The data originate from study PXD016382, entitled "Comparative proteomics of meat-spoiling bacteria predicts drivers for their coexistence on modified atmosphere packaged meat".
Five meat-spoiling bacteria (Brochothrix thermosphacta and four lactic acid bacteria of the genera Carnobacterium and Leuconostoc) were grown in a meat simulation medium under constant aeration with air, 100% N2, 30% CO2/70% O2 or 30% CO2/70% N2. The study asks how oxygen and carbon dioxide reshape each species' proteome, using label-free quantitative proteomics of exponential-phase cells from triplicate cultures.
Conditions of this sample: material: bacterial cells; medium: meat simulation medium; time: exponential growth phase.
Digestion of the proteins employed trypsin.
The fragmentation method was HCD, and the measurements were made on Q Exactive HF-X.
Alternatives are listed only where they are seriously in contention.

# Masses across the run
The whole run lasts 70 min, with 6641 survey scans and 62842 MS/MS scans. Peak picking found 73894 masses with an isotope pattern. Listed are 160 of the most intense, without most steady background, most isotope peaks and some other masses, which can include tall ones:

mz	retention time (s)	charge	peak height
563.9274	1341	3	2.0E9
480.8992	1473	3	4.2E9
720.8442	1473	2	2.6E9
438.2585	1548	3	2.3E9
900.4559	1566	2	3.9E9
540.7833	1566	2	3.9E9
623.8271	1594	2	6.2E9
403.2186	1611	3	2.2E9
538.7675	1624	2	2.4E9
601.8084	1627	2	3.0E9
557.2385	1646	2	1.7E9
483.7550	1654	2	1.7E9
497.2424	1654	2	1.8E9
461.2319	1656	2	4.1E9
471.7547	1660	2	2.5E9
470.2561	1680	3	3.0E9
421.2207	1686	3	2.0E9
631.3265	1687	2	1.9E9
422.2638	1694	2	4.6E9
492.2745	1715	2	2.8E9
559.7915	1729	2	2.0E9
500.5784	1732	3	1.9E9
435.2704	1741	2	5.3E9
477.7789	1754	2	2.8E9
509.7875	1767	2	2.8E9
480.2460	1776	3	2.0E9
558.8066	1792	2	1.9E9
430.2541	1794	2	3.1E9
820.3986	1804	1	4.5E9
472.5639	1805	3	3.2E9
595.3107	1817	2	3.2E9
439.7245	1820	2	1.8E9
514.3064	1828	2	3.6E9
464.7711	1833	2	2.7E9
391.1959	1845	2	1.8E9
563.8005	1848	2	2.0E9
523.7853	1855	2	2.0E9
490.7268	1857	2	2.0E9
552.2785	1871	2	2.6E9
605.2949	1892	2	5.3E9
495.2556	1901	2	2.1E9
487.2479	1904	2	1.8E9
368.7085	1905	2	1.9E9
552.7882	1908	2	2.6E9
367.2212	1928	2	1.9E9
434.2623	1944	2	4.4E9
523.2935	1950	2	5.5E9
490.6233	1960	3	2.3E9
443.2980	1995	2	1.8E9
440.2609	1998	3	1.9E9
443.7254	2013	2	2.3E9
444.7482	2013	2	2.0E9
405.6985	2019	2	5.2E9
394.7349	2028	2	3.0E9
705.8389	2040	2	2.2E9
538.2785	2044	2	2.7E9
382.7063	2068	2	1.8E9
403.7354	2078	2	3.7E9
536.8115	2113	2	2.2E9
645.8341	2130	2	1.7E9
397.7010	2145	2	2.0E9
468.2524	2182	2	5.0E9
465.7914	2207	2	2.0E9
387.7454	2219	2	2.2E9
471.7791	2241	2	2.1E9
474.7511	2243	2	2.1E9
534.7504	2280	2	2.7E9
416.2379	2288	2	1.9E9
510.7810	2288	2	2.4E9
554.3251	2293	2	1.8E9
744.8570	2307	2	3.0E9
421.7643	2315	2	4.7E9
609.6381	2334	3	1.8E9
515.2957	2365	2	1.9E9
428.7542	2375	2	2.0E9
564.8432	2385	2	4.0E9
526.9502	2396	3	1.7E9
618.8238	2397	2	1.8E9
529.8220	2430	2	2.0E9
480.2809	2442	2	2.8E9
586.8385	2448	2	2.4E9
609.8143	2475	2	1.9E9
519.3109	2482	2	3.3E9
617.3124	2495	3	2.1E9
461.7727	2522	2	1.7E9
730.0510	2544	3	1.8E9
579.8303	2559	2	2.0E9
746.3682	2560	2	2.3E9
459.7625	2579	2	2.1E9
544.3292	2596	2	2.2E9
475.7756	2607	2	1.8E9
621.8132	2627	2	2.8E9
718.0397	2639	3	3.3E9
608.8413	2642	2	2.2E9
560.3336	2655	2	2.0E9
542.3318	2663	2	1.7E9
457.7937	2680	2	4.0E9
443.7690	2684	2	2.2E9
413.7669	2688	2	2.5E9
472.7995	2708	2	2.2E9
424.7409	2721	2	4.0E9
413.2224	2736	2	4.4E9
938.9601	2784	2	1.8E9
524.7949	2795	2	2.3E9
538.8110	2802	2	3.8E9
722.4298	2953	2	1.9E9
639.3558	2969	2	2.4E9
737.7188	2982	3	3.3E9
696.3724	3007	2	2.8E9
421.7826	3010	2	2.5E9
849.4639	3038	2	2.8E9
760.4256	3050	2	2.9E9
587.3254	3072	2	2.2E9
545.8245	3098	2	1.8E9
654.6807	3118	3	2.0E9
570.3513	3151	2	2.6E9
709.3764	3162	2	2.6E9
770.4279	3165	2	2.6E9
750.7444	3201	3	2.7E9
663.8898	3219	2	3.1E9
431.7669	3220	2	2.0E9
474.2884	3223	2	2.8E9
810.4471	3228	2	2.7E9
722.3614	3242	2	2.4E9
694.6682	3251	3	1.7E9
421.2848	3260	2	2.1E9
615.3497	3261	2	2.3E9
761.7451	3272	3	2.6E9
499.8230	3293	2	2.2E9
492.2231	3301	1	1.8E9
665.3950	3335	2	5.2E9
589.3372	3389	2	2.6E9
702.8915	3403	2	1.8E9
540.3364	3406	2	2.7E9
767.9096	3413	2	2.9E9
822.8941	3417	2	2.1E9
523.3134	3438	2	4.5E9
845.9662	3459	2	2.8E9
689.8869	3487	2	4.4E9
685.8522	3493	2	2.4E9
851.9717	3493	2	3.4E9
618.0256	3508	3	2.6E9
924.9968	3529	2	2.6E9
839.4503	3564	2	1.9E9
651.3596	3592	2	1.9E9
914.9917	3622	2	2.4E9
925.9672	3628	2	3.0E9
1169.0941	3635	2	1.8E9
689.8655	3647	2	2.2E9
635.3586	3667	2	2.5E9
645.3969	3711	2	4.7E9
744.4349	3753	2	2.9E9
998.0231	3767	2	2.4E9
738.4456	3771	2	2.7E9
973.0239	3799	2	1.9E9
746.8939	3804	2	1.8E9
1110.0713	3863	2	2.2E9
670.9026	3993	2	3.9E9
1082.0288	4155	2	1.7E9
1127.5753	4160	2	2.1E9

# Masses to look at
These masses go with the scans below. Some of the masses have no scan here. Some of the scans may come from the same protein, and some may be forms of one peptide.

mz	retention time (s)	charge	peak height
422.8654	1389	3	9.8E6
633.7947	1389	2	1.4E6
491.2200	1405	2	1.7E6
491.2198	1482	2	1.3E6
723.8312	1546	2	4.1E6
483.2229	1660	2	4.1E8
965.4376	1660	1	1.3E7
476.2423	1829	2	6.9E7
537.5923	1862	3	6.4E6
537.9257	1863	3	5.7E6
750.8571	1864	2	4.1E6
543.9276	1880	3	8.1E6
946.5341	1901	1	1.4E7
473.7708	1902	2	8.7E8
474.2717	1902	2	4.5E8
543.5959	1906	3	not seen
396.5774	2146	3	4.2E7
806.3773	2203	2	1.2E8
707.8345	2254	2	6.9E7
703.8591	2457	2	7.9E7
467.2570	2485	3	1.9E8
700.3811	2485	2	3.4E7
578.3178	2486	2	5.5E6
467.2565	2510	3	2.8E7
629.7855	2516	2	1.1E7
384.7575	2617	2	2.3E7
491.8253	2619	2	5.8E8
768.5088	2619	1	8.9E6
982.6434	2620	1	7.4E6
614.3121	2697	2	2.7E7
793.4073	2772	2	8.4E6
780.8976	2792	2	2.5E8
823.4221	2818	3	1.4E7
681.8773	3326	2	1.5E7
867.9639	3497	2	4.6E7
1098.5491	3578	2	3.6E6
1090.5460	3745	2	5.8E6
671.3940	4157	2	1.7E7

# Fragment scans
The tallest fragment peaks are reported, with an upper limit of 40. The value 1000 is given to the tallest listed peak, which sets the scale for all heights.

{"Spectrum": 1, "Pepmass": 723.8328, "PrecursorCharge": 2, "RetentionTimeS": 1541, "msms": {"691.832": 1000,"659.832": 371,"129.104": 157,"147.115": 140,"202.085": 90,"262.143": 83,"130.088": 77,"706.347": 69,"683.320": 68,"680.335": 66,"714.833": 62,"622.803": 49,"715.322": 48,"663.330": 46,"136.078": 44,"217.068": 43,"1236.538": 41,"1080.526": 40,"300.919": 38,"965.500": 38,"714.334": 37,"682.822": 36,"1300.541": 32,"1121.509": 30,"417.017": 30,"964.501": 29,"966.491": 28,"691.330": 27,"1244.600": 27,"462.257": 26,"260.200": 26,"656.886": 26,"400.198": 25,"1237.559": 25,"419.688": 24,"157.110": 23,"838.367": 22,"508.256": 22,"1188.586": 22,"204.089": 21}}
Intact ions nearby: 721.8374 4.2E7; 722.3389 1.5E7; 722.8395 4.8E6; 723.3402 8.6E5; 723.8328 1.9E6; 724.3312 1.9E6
Likeliest peptide: RNEQYM[Oxidation]M[Oxidation]SLDK
Confidence in the match: 99%
Annotation: {"691.832": "prec-CH4SO^2", "129.104": "y1-H2O", "147.115": "y1", "262.143": "y2", "130.088": "y1-NH3", "714.833": "prec-H2O^2", "715.322": "prec-NH3^2", "663.330": "a5", "136.078": "Imm-Y", "1300.541": "b10", "691.330": "b5", "462.257": "y4", "400.198": "b3", "419.688": "b6^2", "838.367": "b6"}

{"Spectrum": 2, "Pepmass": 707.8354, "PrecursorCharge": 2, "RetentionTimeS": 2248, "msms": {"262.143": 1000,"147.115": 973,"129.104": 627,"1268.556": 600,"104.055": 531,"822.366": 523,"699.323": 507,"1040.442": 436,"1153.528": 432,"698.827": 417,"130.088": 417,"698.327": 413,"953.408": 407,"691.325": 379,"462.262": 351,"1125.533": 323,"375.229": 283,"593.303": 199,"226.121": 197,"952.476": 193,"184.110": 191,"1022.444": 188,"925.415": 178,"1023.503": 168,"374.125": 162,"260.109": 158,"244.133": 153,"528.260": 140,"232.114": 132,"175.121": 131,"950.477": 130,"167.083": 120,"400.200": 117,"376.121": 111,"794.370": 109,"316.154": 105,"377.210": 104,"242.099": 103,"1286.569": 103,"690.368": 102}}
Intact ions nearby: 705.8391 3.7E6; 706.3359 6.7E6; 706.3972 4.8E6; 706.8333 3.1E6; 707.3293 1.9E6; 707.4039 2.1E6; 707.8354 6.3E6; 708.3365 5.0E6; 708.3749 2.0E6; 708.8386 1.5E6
Compared with scan 1, this peptide measures about 31.99 Da lighter. The peaks in common include that scan's b3, b5, y1, y2 and y4. Shifted by that mass: scan 1's b10 to 1268.556.
Likeliest peptide: RNEQYMMSLDK
Confidence in the match: 99%
Annotation: {"262.143": "y2", "147.115": "y1", "129.104": "y1-H2O", "1268.556": "b10", "104.055": "Imm-M", "822.366": "b6", "699.323": "prec-NH3^2", "1040.442": "b8", "1153.528": "b9", "698.827": "prec-H2O^2", "130.088": "y1-NH3", "953.408": "b7", "691.325": "b5", "462.262": "y4", "1125.533": "a9", "375.229": "y3", "593.303": "y5", "925.415": "a7", "244.133": "y2-H2O", "528.260": "b4", "400.200": "b3", "794.370": "a6", "316.154": "int. SLD"}

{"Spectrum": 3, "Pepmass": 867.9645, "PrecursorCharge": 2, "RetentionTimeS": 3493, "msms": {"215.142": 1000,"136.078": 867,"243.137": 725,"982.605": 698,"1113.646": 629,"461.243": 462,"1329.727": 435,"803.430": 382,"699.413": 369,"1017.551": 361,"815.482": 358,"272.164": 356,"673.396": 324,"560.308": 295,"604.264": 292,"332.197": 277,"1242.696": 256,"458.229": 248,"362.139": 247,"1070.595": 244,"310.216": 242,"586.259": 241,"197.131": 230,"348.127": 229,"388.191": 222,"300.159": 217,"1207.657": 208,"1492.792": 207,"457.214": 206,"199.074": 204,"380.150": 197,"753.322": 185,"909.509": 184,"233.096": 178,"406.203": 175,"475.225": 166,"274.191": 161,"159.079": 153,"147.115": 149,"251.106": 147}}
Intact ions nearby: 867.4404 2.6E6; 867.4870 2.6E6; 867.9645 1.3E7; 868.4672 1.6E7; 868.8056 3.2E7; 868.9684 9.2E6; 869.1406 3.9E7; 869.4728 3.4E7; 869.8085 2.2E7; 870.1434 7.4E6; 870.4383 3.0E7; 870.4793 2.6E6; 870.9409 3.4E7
Likeliest peptide: EIYSEMLPVLVEGQK
Confidence in the match: 99%
Annotation: {"215.142": "a2", "136.078": "Imm-Y", "243.137": "b2", "982.605": "y9", "1113.646": "y10", "461.243": "y4", "1329.727": "y12", "673.396": "y6", "560.308": "y5", "604.264": "b5-H2O", "332.197": "y3", "1242.696": "y11", "362.139": "int. YSE-H2O", "310.216": "int. LPV", "197.131": "int. PV", "348.127": "int. SEM", "388.191": "b3-H2O", "1492.792": "y13", "380.150": "int. YSE", "753.322": "b6", "233.096": "int. YS-H2O", "406.203": "b3", "475.225": "b4-H2O", "147.115": "y1", "251.106": "int. YS"}

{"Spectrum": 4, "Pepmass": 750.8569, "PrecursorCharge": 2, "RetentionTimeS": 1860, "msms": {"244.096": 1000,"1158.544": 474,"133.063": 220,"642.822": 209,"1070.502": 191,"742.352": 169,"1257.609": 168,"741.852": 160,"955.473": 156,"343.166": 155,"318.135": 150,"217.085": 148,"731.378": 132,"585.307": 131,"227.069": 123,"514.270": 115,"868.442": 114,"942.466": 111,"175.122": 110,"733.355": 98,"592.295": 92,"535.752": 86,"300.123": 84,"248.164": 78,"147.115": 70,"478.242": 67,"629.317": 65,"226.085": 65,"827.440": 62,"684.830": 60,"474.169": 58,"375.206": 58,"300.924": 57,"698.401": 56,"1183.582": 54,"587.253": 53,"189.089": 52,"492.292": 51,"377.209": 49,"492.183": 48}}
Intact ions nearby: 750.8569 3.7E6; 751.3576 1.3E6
Likeliest peptide: SETLDSHNELAER
Confidence in the match: 99%
Annotation: {"642.822": "y11^2", "1070.502": "y9", "742.352": "prec-NH3^2", "741.852": "prec-H2O^2", "955.473": "y8", "318.135": "b3", "217.085": "b2", "731.378": "y6", "868.442": "y7", "175.122": "y1", "592.295": "y10^2", "535.752": "y9^2", "300.123": "b3-H2O", "478.242": "y8^2", "375.206": "y3", "1183.582": "y10", "189.089": "a2"}

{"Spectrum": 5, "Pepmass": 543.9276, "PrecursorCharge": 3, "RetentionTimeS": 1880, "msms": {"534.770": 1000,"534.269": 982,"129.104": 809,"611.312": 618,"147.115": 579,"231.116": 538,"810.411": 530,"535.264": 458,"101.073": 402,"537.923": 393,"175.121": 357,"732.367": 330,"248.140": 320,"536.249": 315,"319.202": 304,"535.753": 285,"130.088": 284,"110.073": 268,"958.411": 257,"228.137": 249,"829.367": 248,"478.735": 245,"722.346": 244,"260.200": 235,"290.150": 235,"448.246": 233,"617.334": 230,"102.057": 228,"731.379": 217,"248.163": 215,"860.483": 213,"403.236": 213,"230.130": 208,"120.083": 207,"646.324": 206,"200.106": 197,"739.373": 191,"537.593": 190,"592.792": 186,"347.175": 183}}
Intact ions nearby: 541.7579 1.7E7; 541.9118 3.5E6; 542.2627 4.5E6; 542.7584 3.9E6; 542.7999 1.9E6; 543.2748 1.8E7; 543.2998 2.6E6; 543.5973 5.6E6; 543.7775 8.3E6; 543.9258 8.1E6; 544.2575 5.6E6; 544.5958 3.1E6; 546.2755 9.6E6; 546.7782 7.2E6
Likeliest peptide: QSETLDSHN[Deamidated]ELAER
Confidence in the match: 75%
Annotation: {"101.073": "a1", "537.923": "prec-H2O^3", "175.121": "y1", "732.367": "y6", "536.249": "y9^2", "110.073": "Imm-H", "478.735": "y8^2", "617.334": "y5", "102.057": "Imm-E", "592.792": "y10^2"}

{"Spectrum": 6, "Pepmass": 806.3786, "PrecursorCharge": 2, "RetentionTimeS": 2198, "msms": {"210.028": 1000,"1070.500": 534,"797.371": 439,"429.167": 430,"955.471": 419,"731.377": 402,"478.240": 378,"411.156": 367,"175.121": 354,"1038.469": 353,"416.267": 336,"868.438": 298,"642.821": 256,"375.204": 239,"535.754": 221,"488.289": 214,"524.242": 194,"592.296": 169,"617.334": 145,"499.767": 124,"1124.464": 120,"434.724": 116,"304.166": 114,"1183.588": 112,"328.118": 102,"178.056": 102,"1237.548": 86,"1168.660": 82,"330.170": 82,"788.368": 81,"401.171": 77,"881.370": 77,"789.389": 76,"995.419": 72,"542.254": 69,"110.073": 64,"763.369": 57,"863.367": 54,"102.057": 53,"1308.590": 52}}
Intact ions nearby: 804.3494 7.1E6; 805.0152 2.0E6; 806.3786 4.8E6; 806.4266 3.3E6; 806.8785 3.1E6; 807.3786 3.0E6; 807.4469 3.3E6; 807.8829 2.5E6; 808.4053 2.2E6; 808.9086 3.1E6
Relative to scan 4, this peptide measures about 111.04 Da heavier. The peaks in common include scan 4's y7, y8, y8^2, y9, y9^2, y10, y10^2 and y11^2. Moved by the same mass: that scan's b3 to 429.167 (b4 here).
Likeliest peptide: [Gln->pyro-Glu]-QSETLDSHNELAER
Confidence in the match: 99%
Annotation: {"1070.500": "y9", "797.371": "prec-H2O^2", "429.167": "b4", "955.471": "y8", "731.377": "y6", "478.240": "y8^2", "411.156": "b4-H2O", "175.121": "y1", "868.438": "y7", "642.821": "y11^2", "375.204": "y3", "535.754": "y9^2", "488.289": "y4", "524.242": "b5-H2O", "592.296": "y10^2", "617.334": "y5", "1124.464": "b10", "434.724": "y7^2", "304.166": "y2", "1183.588": "y10", "328.118": "b3", "1237.548": "b11", "330.170": "int. TLD", "401.171": "a4", "881.370": "b8", "995.419": "b9", "542.254": "b5", "110.073": "Imm-H", "863.367": "b8-H2O", "102.057": "Imm-E", "1308.590": "b12"}

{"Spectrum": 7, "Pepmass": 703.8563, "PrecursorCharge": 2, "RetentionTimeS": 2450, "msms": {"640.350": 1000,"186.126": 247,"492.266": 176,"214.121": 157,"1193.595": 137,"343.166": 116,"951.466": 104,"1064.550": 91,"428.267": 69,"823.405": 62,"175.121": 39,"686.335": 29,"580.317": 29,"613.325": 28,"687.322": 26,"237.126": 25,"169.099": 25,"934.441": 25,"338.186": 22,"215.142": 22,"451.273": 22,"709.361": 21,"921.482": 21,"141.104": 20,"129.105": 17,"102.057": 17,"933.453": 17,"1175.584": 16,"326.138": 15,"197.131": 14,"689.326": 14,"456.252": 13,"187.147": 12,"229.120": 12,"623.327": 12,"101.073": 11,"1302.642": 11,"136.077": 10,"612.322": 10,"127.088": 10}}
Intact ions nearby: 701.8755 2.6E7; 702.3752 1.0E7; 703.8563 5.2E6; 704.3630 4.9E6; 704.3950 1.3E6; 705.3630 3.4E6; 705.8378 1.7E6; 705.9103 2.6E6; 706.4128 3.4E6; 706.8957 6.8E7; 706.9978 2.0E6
Likeliest peptide: NVEIQNEELYR
Confidence in the match: 99%
Annotation: {"186.126": "a2", "214.121": "b2", "1193.595": "y9", "343.166": "b3", "951.466": "y7", "1064.550": "y8", "823.405": "y6", "175.121": "y1", "580.317": "y4", "934.441": "y7-NH3", "338.186": "y2", "451.273": "y3", "709.361": "y5", "102.057": "Imm-E", "933.453": "y7-H2O", "1175.584": "y9-H2O", "326.138": "b3-NH3", "456.252": "b4", "229.120": "int. VE", "101.073": "Imm-Q", "136.077": "Imm-Y"}

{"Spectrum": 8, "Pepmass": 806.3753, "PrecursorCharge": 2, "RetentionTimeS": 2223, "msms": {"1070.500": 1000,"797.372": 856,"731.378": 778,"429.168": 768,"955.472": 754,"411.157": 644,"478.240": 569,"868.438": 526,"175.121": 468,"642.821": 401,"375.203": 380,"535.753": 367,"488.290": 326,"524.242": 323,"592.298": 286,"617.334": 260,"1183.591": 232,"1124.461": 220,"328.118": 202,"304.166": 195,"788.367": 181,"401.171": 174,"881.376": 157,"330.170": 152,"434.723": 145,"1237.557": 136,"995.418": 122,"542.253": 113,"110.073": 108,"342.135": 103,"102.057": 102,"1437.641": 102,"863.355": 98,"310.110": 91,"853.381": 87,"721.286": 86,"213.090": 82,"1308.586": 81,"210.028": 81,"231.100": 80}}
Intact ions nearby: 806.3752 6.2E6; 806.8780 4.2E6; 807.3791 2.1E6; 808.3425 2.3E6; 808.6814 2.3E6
The same precursor as scan 6 and at about the same time. Shared peaks include that scan's y7^2, y8, y8^2, y9, y9^2, y10, y10^2 and y11^2.
Likeliest peptide: [Gln->pyro-Glu]-QSETLDSHNELAER
Confidence in the match: 99%
Annotation: {"1070.500": "y9", "797.372": "prec-H2O^2", "731.378": "y6", "429.168": "b4", "955.472": "y8", "411.157": "b4-H2O", "478.240": "y8^2", "868.438": "y7", "175.121": "y1", "642.821": "y11^2", "375.203": "y3", "535.753": "y9^2", "488.290": "y4", "524.242": "b5-H2O", "592.298": "y10^2", "617.334": "y5", "1183.591": "y10", "1124.461": "b10", "328.118": "b3", "304.166": "y2", "401.171": "a4", "881.376": "b8", "330.170": "int. TLD", "434.723": "y7^2", "1237.557": "b11", "995.418": "b9", "542.253": "b5", "110.073": "Imm-H", "102.057": "Imm-E", "1437.641": "b13", "310.110": "b3-H2O", "853.381": "a8", "213.090": "int. ET-H2O", "1308.586": "b12", "231.100": "int. ET"}

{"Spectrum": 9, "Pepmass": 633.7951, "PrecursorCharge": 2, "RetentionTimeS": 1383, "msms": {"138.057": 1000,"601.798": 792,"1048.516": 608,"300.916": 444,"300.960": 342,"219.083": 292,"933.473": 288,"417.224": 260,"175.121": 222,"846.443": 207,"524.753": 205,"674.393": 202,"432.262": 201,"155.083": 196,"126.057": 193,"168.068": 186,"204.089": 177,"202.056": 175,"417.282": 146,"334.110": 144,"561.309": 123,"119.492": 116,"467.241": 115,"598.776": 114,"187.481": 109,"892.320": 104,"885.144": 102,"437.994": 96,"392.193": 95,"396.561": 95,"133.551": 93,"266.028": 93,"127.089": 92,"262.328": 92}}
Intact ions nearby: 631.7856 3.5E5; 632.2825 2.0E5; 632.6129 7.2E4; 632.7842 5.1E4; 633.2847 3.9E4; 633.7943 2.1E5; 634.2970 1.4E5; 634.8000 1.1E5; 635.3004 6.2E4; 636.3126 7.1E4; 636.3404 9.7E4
Likeliest peptide: AM[Oxidation]DSGDIEKER
Confidence in the match: 99%
Annotation: {"601.798": "prec-CH4SO^2", "219.083": "b2", "933.473": "y8", "175.121": "y1", "846.443": "y7", "524.753": "y9^2", "674.393": "y5", "432.262": "y3", "155.083": "b2-CH4SO", "334.110": "b3", "561.309": "y4", "467.241": "y8^2"}

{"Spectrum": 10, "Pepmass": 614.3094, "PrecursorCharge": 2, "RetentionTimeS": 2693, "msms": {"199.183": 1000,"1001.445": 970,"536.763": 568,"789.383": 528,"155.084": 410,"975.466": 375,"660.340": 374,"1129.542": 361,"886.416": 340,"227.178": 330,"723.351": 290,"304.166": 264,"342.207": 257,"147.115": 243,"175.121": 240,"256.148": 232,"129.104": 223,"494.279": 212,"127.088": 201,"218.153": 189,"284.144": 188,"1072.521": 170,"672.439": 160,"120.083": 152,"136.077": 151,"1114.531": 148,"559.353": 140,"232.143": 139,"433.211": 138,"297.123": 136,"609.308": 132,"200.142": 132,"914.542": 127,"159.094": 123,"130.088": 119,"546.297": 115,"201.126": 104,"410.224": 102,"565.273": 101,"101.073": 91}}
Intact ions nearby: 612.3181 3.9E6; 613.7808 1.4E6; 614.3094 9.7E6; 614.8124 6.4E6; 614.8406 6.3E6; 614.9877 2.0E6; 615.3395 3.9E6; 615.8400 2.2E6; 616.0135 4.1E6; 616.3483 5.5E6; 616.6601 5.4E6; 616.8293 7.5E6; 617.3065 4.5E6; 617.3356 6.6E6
Likeliest peptide: LLDYNDYVGR
Confidence in the match: 99%
Annotation: {"199.183": "a2", "1001.445": "y8", "886.416": "y7", "227.178": "b2", "723.351": "y6", "342.207": "b3", "175.121": "y1", "494.279": "y4", "136.077": "Imm-Y", "1114.531": "y9", "232.143": "y2", "609.308": "y5"}

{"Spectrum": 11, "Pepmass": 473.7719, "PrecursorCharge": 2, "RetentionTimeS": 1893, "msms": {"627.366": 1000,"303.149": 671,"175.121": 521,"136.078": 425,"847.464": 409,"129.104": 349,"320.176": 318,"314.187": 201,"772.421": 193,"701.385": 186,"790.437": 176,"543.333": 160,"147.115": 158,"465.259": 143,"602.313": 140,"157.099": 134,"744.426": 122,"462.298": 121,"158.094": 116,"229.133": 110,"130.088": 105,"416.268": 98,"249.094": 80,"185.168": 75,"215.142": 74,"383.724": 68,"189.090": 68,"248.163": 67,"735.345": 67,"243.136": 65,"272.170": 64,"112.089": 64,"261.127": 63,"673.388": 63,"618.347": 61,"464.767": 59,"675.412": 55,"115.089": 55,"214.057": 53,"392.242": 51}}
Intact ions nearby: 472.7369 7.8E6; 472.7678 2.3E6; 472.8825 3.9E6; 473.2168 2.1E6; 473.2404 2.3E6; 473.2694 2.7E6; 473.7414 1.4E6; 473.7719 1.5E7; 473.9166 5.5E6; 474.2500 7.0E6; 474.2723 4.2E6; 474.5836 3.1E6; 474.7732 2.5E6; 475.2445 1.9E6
Likeliest peptide: VGDNVTLTK
Confidence in the match: 99%
Annotation: {"847.464": "y8", "129.104": "a2", "790.437": "y7", "147.115": "y1", "465.259": "prec-NH3^2", "157.099": "b2", "462.298": "y4", "130.088": "y1-NH3", "248.163": "y2", "464.767": "prec-H2O^2", "675.412": "y6"}

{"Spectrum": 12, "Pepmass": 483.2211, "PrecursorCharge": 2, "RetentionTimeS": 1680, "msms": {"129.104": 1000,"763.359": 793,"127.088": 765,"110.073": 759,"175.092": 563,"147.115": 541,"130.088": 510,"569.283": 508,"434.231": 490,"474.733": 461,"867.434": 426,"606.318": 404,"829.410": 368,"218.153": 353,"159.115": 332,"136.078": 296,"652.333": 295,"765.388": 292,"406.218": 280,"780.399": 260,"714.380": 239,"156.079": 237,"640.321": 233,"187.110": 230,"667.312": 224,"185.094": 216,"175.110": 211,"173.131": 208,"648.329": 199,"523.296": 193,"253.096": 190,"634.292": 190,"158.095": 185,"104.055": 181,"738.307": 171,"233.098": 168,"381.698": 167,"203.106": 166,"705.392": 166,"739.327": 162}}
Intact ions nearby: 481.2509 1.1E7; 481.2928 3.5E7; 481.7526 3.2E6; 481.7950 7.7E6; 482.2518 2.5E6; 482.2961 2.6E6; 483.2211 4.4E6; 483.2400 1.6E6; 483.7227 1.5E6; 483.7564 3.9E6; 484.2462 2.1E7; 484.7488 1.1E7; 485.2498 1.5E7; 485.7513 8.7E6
Likeliest peptide: AMDSGDIEK
Confidence in the match: 90%
Annotation: {"763.359": "y7", "175.092": "a2", "147.115": "y1", "130.088": "y1-NH3", "648.329": "y6", "104.055": "Imm-M"}

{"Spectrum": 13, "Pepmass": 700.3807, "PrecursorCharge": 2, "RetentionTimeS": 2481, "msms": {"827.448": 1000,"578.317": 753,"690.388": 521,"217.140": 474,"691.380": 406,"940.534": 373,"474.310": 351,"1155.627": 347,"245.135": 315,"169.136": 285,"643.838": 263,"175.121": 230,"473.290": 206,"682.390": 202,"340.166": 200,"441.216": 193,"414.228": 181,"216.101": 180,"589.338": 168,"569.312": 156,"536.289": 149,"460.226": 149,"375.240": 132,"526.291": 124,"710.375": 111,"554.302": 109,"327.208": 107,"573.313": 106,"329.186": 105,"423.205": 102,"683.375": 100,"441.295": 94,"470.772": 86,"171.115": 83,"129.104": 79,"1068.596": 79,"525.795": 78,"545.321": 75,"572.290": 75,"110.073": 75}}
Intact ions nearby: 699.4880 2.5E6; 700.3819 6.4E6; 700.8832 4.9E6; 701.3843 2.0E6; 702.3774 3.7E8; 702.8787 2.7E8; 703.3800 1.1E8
Likeliest peptide: LMSQLHTDVSLR
Confidence in the match: 99%
Annotation: {"827.448": "y7", "578.317": "y10^2", "690.388": "y6", "217.140": "a2", "691.380": "prec-H2O^2", "940.534": "y8", "474.310": "y4", "1155.627": "y10", "245.135": "b2", "643.838": "y11^2", "175.121": "y1", "414.228": "y7^2", "216.101": "int. SQ", "589.338": "y5", "569.312": "y10-H2O^2", "460.226": "b4", "375.240": "y3", "526.291": "y9-NH3^2", "710.375": "b6", "573.313": "b5", "329.186": "int. SQL", "470.772": "y8^2", "1068.596": "y9", "525.795": "y9-H2O^2", "545.321": "a5", "110.073": "Imm-H"}

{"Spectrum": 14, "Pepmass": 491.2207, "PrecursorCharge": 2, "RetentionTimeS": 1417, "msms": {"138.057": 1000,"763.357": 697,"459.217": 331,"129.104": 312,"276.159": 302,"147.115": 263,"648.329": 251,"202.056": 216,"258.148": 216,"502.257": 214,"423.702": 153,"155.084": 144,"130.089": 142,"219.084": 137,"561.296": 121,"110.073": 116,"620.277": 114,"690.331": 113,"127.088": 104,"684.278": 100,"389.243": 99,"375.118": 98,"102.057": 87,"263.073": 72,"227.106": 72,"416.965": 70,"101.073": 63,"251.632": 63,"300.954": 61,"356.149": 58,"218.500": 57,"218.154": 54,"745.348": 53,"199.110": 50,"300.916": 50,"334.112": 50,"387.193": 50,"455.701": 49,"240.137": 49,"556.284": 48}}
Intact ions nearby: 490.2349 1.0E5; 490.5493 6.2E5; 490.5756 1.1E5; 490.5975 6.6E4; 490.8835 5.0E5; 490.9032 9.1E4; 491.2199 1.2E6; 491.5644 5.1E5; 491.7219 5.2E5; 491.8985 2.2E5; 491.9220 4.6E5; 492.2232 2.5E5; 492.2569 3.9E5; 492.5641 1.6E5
Against scan 12, the neutral mass is about 16.00 Da heavier. Recurring here: that scan's y1, y6 and y7.
Likeliest peptide: AM[Oxidation]DSGDIEK
Confidence in the match: 99%
Annotation: {"763.357": "y7", "459.217": "prec-CH4SO^2", "129.104": "y1-H2O", "276.159": "y2", "147.115": "y1", "648.329": "y6", "258.148": "y2-H2O", "423.702": "y8-CH4SO^2", "155.084": "b2-CH4SO", "130.089": "y1-NH3", "219.084": "b2", "561.296": "y5", "389.243": "y3", "375.118": "int. DSGD", "102.057": "Imm-E", "745.348": "y7-H2O", "334.112": "b3", "455.701": "y8^2"}

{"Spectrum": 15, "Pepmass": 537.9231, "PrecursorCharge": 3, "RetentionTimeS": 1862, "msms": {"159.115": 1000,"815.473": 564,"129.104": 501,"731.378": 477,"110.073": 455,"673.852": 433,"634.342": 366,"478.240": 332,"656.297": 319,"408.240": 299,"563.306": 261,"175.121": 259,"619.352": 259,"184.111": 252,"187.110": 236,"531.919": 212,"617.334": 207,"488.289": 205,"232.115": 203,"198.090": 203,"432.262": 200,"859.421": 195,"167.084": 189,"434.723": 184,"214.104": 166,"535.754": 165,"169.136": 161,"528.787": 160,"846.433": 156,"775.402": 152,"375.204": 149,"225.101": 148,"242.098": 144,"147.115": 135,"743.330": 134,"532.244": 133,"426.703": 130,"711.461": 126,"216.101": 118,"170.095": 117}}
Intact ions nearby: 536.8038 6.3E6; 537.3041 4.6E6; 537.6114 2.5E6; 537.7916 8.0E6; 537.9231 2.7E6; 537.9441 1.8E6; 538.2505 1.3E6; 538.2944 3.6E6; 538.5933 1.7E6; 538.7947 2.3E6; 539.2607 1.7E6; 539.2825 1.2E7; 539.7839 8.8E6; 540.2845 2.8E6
Same neutral mass as scan 6, at another charge, but 6 min earlier. Recurring here: scan 6's y1, y3, y4, y5, y6, y7^2, y8^2 and y9^2.
Likeliest peptide: [Gln->pyro-Glu]-QSETLDSHNELAER
Confidence in the match: 99%
Annotation: {"731.378": "y6", "110.073": "Imm-H", "478.240": "y8^2", "175.121": "y1", "531.919": "prec-H2O^3", "617.334": "y5", "488.289": "y4", "434.723": "y7^2", "535.754": "y9^2", "375.204": "y3", "532.244": "prec-NH3^3"}

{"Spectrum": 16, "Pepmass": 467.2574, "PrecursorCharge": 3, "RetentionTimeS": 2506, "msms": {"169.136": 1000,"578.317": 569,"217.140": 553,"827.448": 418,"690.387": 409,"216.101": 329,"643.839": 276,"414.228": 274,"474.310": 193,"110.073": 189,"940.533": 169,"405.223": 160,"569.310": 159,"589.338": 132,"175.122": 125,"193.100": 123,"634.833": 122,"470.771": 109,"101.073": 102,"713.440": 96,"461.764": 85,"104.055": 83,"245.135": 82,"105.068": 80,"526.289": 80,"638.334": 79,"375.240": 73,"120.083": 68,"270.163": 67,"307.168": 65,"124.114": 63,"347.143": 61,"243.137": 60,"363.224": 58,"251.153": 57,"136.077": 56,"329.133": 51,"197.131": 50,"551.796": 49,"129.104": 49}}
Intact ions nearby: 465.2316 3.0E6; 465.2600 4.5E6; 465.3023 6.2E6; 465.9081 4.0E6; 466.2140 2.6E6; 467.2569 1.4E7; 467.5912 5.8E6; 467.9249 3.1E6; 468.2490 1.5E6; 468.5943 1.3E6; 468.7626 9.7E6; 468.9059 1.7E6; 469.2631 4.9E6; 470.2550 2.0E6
The same neutral mass as scan 13, at another charge and at about the same time. Recurring here: that scan's y5, y6, y7, y7^2, y8, y8^2, y10^2 and y11^2.
Likeliest peptide: LMSQLHTDVSLR
Confidence in the match: 99%
Annotation: {"578.317": "y10^2", "217.140": "a2", "827.448": "y7", "690.387": "y6", "216.101": "int. SQ", "643.839": "y11^2", "414.228": "y7^2", "474.310": "y4", "110.073": "Imm-H", "940.533": "y8", "405.223": "y7-H2O^2", "569.310": "y10-H2O^2", "589.338": "y5", "175.122": "y1", "634.833": "y11-H2O^2", "470.771": "y8^2", "101.073": "Imm-Q", "461.764": "y8-H2O^2", "104.055": "Imm-M", "245.135": "b2", "526.289": "y9-NH3^2", "375.240": "y3", "347.143": "int. MSQ", "251.153": "int. LH", "329.133": "int. MSQ-H2O"}

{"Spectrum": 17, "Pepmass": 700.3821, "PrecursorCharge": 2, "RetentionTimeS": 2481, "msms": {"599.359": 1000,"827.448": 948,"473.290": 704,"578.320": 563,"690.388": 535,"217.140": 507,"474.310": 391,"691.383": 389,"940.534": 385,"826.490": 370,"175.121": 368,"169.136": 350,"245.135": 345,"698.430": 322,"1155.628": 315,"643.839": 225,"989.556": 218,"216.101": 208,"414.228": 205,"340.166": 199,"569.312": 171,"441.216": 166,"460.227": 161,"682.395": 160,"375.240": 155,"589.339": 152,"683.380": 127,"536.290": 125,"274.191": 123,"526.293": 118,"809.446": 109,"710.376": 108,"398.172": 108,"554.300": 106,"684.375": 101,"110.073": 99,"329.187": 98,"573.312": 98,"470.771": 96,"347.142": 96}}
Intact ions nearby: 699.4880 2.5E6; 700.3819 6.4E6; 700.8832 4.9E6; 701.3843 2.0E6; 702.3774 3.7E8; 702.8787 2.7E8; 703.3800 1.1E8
The same neutral mass as scan 16, in a different charge state and at about the same time. Recurring here: that scan's y5, y6, y7, y7^2, y8, y8^2, y10^2 and y11^2.
Likeliest peptide: LMSQLHTDVSLR
Confidence in the match: 99%
Annotation: {"827.448": "y7", "578.320": "y10^2", "690.388": "y6", "217.140": "a2", "474.310": "y4", "691.383": "prec-H2O^2", "940.534": "y8", "175.121": "y1", "245.135": "b2", "1155.628": "y10", "643.839": "y11^2", "216.101": "int. SQ", "414.228": "y7^2", "569.312": "y10-H2O^2", "460.227": "b4", "375.240": "y3", "589.339": "y5", "526.293": "y9-NH3^2", "710.376": "b6", "110.073": "Imm-H", "329.187": "int. SQL", "573.312": "b5", "470.771": "y8^2", "347.142": "int. MSQ"}

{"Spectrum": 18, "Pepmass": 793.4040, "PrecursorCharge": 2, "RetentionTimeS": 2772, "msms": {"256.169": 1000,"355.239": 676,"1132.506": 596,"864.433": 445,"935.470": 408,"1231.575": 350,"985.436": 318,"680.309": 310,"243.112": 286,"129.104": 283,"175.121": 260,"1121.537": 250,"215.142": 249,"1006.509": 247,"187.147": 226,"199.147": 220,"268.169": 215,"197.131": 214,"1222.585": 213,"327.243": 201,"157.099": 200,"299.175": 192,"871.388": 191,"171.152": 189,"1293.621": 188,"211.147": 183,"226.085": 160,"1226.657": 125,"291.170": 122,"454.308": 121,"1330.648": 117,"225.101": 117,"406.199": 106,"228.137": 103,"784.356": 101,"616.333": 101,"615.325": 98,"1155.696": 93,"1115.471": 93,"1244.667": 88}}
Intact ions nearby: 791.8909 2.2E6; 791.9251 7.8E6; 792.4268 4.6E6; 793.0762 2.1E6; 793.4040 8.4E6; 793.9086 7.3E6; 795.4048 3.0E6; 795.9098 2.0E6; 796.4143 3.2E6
Likeliest peptide: unassigned

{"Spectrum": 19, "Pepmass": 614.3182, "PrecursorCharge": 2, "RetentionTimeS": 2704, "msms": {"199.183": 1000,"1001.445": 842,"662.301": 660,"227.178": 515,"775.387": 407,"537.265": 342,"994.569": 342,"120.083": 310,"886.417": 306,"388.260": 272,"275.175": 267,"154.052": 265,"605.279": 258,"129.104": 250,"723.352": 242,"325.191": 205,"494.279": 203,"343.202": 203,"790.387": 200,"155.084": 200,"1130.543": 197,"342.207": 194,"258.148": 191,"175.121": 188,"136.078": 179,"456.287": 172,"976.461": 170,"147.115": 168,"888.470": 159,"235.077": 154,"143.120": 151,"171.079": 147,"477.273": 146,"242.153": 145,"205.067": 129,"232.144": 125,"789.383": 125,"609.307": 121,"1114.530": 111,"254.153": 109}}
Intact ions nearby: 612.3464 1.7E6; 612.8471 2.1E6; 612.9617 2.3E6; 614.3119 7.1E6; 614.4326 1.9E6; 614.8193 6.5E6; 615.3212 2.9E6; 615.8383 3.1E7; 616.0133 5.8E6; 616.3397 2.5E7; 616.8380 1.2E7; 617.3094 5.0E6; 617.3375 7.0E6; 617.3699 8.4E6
Same precursor as scan 10 and at about the same time. Recurring here: that scan's y1, y2, y4, y5, y6, y7, y8 and y9.
Likeliest peptide: LLDYNDYVGR
Confidence in the match: 90%
Annotation: {"199.183": "a2", "1001.445": "y8", "227.178": "b2", "886.417": "y7", "723.352": "y6", "494.279": "y4", "342.207": "b3", "175.121": "y1", "136.078": "Imm-Y", "232.144": "y2", "609.307": "y5", "1114.530": "y9"}

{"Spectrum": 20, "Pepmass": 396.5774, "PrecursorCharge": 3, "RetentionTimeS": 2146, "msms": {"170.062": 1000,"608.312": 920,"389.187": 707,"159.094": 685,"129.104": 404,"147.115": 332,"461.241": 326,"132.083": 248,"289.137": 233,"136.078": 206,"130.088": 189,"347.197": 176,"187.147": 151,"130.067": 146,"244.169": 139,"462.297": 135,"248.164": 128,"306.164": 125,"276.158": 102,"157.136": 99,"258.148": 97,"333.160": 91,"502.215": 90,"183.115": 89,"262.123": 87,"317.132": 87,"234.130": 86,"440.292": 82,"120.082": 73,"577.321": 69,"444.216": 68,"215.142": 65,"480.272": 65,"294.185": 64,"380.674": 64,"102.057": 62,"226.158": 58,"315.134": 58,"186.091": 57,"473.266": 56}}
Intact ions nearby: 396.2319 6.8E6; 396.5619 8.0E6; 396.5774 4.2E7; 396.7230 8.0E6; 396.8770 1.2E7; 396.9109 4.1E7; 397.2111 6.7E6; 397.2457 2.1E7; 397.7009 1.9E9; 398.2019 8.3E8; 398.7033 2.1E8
Against scan 11, this peptide measures about 241.18 Da heavier. The peaks in common include that scan's y1, y2 and y4.
Likeliest peptide: IKVGDNVTLTK
Confidence in the match: 90%
Annotation: {"147.115": "y1", "130.088": "y1-NH3", "462.297": "y4", "248.164": "y2"}

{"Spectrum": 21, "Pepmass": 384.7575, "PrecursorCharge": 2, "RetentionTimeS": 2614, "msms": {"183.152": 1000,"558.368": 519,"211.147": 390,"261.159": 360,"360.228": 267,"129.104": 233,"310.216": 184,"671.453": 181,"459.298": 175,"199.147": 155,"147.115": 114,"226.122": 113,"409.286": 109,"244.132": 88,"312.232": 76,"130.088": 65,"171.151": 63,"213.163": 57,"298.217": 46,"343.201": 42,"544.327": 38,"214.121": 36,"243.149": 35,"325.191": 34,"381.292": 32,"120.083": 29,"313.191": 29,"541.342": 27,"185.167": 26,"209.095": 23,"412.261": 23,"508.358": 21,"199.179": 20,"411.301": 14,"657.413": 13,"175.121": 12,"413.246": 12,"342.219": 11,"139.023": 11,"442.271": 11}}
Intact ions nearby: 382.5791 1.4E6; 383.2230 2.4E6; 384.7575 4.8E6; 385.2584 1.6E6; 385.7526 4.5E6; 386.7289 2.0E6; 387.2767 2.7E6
Likeliest peptide: PIVVVNK
Confidence in the match: 99%
Annotation: {"183.152": "a2", "558.368": "y5", "211.147": "b2", "261.159": "y2", "360.228": "y3", "129.104": "y1-H2O", "310.216": "b3", "671.453": "y6", "459.298": "y4", "199.147": "int. VV", "147.115": "y1", "409.286": "b4", "244.132": "y2-NH3", "312.232": "int. IVV", "130.088": "y1-NH3", "171.151": "int. VV-CO", "213.163": "int. IV", "298.217": "int. VVV", "343.201": "y3-NH3", "214.121": "int. VN", "243.149": "y2-H2O", "381.292": "a4", "313.191": "int. VVN", "541.342": "y5-NH3", "185.167": "int. IV-CO", "412.261": "int. VVVN", "508.358": "b5", "411.301": "int. IVVV", "342.219": "y3-H2O", "442.271": "y4-NH3"}

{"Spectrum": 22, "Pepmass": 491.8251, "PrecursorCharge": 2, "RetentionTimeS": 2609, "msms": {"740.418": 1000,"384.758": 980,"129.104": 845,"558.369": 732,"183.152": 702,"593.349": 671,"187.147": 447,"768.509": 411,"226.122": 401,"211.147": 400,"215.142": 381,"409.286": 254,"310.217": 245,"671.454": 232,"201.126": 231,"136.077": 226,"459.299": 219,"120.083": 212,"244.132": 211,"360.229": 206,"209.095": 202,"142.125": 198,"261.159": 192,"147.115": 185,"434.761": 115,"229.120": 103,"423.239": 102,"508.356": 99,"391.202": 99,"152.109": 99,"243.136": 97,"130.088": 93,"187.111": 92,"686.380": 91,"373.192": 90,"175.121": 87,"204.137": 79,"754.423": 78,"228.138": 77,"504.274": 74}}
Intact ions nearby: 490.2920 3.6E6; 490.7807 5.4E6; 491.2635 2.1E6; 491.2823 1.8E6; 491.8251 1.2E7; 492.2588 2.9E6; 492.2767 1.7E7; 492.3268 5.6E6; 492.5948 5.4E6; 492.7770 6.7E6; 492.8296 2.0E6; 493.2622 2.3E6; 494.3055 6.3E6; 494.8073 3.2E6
Compared with scan 21, this peptide measures about 214.14 Da heavier. The two peak together, so the shorter may have broken off the longer in the ion source. Shared peaks include scan 21's y1, y2, y3, y4, y5 and y6.
Likeliest peptide: LTPIVVVNK
Confidence in the match: 99%
Annotation: {"384.758": "y7^2", "129.104": "y1-H2O", "558.369": "y5", "187.147": "a2", "768.509": "y7", "215.142": "b2", "409.286": "int. PIVV", "310.217": "int. PIV", "671.454": "y6", "459.299": "y4", "244.132": "y2-NH3", "360.229": "y3", "261.159": "y2", "147.115": "y1", "508.356": "int. PIVVV", "130.088": "y1-NH3"}
Probably mixed in: DKFGITFR/2 at m/z 492.28, with y1 175.121, b3 391.202, y3 423.239, y5 593.349, y6 740.418

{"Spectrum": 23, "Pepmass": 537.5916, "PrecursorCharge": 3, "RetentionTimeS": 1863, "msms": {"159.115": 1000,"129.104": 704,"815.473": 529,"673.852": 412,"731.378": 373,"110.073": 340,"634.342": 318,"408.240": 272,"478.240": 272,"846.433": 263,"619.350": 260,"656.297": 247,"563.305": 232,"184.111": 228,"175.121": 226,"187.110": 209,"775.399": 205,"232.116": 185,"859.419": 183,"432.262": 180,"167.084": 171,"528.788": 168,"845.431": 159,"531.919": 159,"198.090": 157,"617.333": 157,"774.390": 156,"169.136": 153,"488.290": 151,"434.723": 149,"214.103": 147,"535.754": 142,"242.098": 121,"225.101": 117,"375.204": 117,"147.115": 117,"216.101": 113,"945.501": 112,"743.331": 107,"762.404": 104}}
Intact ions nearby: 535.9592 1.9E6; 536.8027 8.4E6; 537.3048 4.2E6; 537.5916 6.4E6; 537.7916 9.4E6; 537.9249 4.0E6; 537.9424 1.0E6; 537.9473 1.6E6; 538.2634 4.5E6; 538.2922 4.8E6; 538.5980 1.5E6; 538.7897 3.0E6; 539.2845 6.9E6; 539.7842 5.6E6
Compared with scan 8, the neutral mass is about 0.98 Da lighter. The peaks in common include that scan's y1, y3, y4, y5, y6, y7^2, y8^2 and y9^2.
Likeliest peptide: QSET[Dehydrated]LDSHNELAER
Confidence in the match: 50%
Alternatives: QSE[Dehydrated]TLDSHNELAER (30%)
The fragments leave the site open.
Annotation (best match): {"731.378": "y6", "110.073": "Imm-H", "478.240": "y8^2", "656.297": "b6", "175.121": "y1", "531.919": "prec-NH3^3", "198.090": "b2-H2O", "617.333": "y5", "488.290": "y4", "434.723": "y7^2", "535.754": "y9^2", "375.204": "y3", "216.101": "b2", "743.331": "b7"}

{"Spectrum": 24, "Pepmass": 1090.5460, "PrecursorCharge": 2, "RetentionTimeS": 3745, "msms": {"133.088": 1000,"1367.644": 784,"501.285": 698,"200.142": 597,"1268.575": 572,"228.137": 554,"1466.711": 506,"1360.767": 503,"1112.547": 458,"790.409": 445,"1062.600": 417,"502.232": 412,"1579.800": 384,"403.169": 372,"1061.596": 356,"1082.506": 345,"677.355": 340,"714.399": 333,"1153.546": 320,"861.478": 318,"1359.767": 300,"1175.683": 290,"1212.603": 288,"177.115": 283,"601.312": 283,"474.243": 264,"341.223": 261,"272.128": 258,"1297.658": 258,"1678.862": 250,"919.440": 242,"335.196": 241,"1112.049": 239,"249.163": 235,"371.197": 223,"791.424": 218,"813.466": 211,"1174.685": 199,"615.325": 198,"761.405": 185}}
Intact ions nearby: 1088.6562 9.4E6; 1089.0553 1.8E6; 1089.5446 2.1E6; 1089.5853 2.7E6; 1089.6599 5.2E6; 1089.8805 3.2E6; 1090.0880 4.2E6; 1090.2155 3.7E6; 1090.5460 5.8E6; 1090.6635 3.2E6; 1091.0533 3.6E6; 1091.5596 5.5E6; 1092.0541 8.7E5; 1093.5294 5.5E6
Likeliest peptide: MVDGVVLVVDAYEGTMPQTR
Confidence in the match: 90%
Annotation: {"1367.644": "y12", "501.285": "y4", "1268.575": "y11", "1466.711": "y13", "1579.800": "y14", "403.169": "b4", "1082.506": "y9", "714.399": "b7", "1153.546": "y10", "601.312": "b6", "272.128": "int. VDG", "1678.862": "y15", "919.440": "y8", "371.197": "int. VDGV", "813.466": "b8"}

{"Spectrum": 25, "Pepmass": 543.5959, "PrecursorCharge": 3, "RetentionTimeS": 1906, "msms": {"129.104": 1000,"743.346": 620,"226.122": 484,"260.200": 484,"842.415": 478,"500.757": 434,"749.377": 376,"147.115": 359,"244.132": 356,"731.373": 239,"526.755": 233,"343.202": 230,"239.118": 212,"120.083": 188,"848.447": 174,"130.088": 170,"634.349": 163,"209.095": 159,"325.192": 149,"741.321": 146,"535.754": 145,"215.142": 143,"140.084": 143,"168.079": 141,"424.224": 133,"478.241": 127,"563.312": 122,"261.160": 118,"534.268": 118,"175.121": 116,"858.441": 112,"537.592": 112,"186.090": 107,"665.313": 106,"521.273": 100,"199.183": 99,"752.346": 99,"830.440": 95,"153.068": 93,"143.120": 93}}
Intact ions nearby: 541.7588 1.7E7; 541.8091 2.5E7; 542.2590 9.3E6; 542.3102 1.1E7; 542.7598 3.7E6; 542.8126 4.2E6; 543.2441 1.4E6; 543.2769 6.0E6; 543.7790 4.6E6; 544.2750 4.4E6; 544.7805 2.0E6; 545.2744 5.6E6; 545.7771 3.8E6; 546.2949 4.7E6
Compared with scan 15, the neutral mass is about 17.02 Da heavier. The peaks in common include that scan's y1, y6, y8^2 and y9^2.
Likeliest peptide: QSETLDSHNELAER
Confidence in the match: 90%
Annotation: {"731.373": "y6", "535.754": "y9^2", "478.241": "y8^2", "175.121": "y1", "537.592": "prec-H2O^3"}

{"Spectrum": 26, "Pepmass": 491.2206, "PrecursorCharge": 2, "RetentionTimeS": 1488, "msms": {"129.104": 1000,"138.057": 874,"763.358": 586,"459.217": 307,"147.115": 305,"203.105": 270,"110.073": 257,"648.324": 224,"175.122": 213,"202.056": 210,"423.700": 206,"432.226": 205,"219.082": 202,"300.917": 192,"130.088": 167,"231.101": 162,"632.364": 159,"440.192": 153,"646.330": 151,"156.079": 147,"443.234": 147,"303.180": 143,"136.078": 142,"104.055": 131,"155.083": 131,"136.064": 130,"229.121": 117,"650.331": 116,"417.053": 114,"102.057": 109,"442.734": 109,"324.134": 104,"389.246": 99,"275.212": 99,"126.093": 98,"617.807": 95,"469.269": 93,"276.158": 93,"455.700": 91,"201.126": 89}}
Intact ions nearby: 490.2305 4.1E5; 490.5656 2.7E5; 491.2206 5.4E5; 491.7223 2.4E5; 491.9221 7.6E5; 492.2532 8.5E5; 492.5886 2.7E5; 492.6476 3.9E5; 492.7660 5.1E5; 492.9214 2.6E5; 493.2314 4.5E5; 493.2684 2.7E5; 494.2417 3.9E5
The same precursor as scan 14. Shared peaks include scan 14's b2, y1, y2, y3, y6, y7 and y8^2.
Likeliest peptide: AM[Oxidation]DSGDIEK
Confidence in the match: 99%
Annotation: {"129.104": "y1-H2O", "763.358": "y7", "459.217": "prec-CH4SO^2", "147.115": "y1", "648.324": "y6", "423.700": "y8-CH4SO^2", "219.082": "b2", "130.088": "y1-NH3", "104.055": "Imm-M", "155.083": "b2-CH4SO", "102.057": "Imm-E", "389.246": "y3", "276.158": "y2", "455.700": "y8^2"}

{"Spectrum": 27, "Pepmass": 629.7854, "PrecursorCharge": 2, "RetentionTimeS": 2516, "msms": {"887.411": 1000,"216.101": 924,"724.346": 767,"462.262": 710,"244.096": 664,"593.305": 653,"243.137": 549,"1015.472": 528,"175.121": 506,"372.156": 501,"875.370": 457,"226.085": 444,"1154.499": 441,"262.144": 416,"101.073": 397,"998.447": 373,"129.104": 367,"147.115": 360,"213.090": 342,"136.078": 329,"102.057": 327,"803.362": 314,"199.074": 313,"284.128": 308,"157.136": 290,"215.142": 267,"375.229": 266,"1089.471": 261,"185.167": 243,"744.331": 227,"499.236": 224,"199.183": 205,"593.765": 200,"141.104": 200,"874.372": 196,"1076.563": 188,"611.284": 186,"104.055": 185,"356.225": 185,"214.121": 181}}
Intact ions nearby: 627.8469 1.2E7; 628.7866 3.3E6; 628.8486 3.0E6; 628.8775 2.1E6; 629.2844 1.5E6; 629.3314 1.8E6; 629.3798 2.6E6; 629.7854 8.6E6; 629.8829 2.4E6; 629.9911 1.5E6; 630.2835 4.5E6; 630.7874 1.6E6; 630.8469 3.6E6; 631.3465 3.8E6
Relative to scan 2, this peptide measures about 156.10 Da lighter. The peaks in common include scan 2's y1, y2, y3, y4 and y5. Shifted by that mass: that scan's b3 to 244.096 (b2 here), b4 to 372.156 (b3 here).
Likeliest peptide: NEQYMMSLDK
Confidence in the match: 99%
Annotation: {"887.411": "y7", "216.101": "a2", "724.346": "y6", "462.262": "y4", "244.096": "b2", "593.305": "y5", "1015.472": "y8", "372.156": "b3", "226.085": "b2-H2O", "262.144": "y2", "101.073": "Imm-Q", "998.447": "y8-NH3", "129.104": "y1-H2O", "147.115": "y1", "136.078": "Imm-Y", "102.057": "Imm-E", "375.229": "y3", "499.236": "y8-H2O^2", "104.055": "Imm-M"}

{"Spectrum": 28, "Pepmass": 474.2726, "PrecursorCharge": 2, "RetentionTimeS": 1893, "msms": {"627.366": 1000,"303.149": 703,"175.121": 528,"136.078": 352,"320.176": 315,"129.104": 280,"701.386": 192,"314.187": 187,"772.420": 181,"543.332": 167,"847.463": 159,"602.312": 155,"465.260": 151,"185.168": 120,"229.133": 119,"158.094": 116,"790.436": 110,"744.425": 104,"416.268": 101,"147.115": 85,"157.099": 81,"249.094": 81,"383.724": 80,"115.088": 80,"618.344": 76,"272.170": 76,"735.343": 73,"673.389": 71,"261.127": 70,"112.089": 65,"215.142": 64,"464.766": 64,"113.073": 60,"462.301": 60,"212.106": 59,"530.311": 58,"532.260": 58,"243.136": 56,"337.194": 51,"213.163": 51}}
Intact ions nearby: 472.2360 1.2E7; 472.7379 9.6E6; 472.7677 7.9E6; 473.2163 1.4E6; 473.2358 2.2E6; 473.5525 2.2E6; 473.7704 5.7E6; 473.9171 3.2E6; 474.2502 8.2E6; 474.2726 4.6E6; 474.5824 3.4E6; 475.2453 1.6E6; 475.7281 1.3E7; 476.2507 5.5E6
Likeliest peptide: VGDNVTLTK picked at isotope +1
Confidence in the match: 75%
Annotation: {"129.104": "a2", "772.420": "y7-H2O", "847.463": "y8", "465.260": "prec-NH3^2", "790.436": "y7", "147.115": "y1", "157.099": "b2", "464.766": "prec-H2O^2", "462.301": "y4"}

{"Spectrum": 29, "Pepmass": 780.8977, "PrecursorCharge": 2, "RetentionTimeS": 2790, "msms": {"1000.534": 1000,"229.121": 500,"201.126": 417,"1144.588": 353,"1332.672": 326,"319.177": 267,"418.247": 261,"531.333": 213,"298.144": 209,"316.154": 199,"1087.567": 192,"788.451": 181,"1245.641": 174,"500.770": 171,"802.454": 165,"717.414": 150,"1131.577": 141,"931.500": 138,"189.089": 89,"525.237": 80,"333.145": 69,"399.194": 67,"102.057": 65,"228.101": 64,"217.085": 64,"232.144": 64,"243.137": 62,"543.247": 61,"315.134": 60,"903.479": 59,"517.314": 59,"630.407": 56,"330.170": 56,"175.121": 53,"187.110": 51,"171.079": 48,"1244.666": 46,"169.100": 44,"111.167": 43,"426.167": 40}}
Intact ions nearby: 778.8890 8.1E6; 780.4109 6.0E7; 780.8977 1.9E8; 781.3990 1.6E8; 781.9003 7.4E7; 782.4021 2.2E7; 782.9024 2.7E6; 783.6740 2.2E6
Likeliest peptide: VESTGSPDAWIVSGR
Confidence in the match: 99%
Annotation: {"1000.534": "y9", "229.121": "b2", "201.126": "a2", "1144.588": "y11", "1332.672": "y13", "319.177": "y3", "418.247": "y4", "531.333": "y5", "298.144": "b3-H2O", "316.154": "b3", "1087.567": "y10", "788.451": "y7", "1245.641": "y12", "500.770": "y9^2", "717.414": "y6", "189.089": "int. ST", "333.145": "int. STGS", "399.194": "b4-H2O", "102.057": "Imm-E", "217.085": "int. ES", "232.144": "y2", "543.247": "b6-H2O", "903.479": "y8", "175.121": "y1", "187.110": "int. VS", "171.079": "int. ST-H2O", "169.100": "int. VS-H2O"}

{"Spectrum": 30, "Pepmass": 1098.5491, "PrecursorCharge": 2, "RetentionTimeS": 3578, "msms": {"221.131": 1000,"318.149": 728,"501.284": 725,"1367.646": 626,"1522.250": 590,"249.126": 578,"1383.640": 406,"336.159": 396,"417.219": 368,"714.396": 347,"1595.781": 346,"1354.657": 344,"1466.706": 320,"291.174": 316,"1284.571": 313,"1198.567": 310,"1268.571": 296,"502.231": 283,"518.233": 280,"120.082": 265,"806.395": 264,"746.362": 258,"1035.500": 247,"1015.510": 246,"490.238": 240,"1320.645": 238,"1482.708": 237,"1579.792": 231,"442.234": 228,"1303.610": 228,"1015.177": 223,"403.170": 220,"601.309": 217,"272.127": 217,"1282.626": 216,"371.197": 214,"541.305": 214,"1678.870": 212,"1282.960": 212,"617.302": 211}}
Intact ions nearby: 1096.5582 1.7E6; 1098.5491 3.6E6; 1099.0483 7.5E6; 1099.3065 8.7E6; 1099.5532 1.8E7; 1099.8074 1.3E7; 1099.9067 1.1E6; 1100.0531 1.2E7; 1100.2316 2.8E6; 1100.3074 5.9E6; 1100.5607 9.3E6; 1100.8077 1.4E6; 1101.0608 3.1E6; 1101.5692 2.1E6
Compared with scan 24, the neutral mass is about 16.01 Da heavier. Shared peaks include scan 24's b4, b6, b7 and y4. Shifted by that mass: that scan's y11 to 1284.571, y12 to 1383.640, y13 to 1482.708, y14 to 1595.781.
Likeliest peptide: MVDGVVLVVDAYEGTM[Oxidation]PQTR
Confidence in the match: 90%
Annotation: {"318.149": "a3", "501.284": "y4", "1383.640": "y12", "714.396": "b7", "1595.781": "y14", "1284.571": "y11", "806.395": "y7", "1482.708": "y13", "403.170": "b4", "601.309": "b6", "272.127": "int. VDG", "371.197": "int. VDGV"}

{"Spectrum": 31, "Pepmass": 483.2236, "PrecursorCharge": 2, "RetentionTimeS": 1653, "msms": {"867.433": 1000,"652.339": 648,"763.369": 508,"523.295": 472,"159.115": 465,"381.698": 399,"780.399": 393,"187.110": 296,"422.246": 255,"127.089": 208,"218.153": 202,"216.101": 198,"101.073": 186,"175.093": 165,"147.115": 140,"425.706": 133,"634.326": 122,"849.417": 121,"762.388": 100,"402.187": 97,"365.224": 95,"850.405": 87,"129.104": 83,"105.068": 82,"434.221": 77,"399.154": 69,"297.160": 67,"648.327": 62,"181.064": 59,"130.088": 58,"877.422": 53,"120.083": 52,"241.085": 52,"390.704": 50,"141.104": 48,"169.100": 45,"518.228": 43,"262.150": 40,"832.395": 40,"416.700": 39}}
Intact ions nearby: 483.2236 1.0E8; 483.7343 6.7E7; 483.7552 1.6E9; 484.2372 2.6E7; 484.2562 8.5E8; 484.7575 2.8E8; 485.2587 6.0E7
Likeliest peptide: AMDSGDIEK
Confidence in the match: 90%
Annotation: {"175.093": "a2", "147.115": "y1", "648.327": "y6", "130.088": "y1-NH3"}

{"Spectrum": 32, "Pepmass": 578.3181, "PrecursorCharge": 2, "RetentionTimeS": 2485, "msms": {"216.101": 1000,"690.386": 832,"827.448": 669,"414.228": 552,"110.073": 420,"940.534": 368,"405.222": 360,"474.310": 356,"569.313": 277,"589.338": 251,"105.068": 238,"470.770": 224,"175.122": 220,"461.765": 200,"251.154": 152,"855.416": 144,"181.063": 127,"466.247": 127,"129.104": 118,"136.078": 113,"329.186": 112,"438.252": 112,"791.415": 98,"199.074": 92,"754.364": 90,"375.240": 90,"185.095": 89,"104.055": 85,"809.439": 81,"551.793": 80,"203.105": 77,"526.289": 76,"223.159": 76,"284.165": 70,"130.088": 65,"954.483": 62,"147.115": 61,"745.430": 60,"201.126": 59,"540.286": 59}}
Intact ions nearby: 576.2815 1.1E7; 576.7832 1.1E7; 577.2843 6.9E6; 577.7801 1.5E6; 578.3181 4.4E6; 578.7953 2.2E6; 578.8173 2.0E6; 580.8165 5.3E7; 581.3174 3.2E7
Relative to scan 13, this peptide measures about 244.13 Da lighter. The two peak together, so the shorter may have broken off the longer in the ion source. Recurring here: scan 13's y3, y4, y5, y6, y7, y7^2, y8 and y8^2. Moved by the same mass: scan 13's b4 to 216.101 (b2 here), b5 to 329.186 (b3 here), b6 to 466.247 (b4 here).
Likeliest peptide: SQLHTDVSLR
Confidence in the match: 99%
Annotation: {"216.101": "b2", "690.386": "y6", "827.448": "y7", "414.228": "y7^2", "110.073": "Imm-H", "940.534": "y8", "405.222": "y7-H2O^2", "474.310": "y4", "569.313": "prec-H2O^2", "589.338": "y5", "470.770": "y8^2", "175.122": "y1", "461.765": "y8-H2O^2", "251.154": "int. LH", "466.247": "b4", "329.186": "b3", "438.252": "a4", "199.074": "b2-NH3", "375.240": "y3", "809.439": "y7-H2O", "526.289": "y9-NH3^2", "223.159": "int. LH-CO", "201.126": "int. SL"}

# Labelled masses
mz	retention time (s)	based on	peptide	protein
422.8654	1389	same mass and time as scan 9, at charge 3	AM[Oxidation]DSGDIEKER	typA
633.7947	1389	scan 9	AM[Oxidation]DSGDIEKER	typA
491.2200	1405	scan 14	AM[Oxidation]DSGDIEK	typA
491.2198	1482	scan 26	AM[Oxidation]DSGDIEK	typA
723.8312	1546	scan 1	RNEQYM[Oxidation]M[Oxidation]SLDK	DUF1129 family protein (A0AAW9K756)
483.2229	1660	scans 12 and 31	AMDSGDIEK	typA
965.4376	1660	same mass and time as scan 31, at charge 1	AMDSGDIEK	typA
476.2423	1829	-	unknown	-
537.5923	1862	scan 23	QSET[Dehydrated]LDSHNELAER (site uncertain)	typA
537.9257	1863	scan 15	[Gln->pyro-Glu]-QSETLDSHNELAER	typA
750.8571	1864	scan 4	SETLDSHNELAER	typA
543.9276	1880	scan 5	QSETLDSHN[Deamidated]ELAER (uncertain)	typA, if the peptide is right
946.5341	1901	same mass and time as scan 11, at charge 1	VGDNVTLTK	typA
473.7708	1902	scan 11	VGDNVTLTK	typA
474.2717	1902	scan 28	VGDNVTLTK picked at isotope +1 (uncertain)	typA, if the peptide is right
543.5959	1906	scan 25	QSETLDSHNELAER	typA
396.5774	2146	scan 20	IKVGDNVTLTK	typA
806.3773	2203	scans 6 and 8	[Gln->pyro-Glu]-QSETLDSHNELAER	typA
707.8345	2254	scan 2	RNEQYMMSLDK	DUF1129 family protein (A0AAW9K756)
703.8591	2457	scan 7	NVEIQNEELYR	DUF1129 family protein (A0AAW9K756)
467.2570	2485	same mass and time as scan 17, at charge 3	LMSQLHTDVSLR	typA
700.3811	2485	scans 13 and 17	LMSQLHTDVSLR	typA
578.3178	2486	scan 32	SQLHTDVSLR	typA
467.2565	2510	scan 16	LMSQLHTDVSLR	typA
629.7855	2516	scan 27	NEQYMMSLDK	DUF1129 family protein (A0AAW9K756)
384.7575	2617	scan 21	PIVVVNK	typA
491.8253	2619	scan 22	LTPIVVVNK	typA
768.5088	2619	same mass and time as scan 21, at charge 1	PIVVVNK	typA
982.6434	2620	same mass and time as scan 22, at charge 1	LTPIVVVNK	typA
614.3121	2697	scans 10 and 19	LLDYNDYVGR	typA
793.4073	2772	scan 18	unknown	-
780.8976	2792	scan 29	VESTGSPDAWIVSGR	typA
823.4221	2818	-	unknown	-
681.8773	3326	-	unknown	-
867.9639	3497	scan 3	EIYSEMLPVLVEGQK	DUF1129 family protein (A0AAW9K756)
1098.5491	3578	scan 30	MVDGVVLVVDAYEGTM[Oxidation]PQTR	typA
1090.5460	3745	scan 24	MVDGVVLVVDAYEGTMPQTR	typA
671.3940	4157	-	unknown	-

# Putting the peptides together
- Scans 1, 2, 3, 7 and 27: 4 peptides of DUF1129 family protein (RAK27_13035, A0AAW9K756). These scans cover residues 8-18, 23-33 and 47-61 of its 228 residues.
- Scans 4, 6, 8, 9, 10, 11, 12, 13, 14, 15, 16, 17, 19, 20, 21, 22, 23, 24, 25, 26, 29, 30, 31 and 32: 13 peptides of Large ribosomal subunit assembly factor BipA (typA, A0AAW9JUU0). These scans cover residues 30-54, 93-112, 123-131, 215-224, 235-245 and 339-365 of its 613 residues. Scans 5 and 28 may belong here too.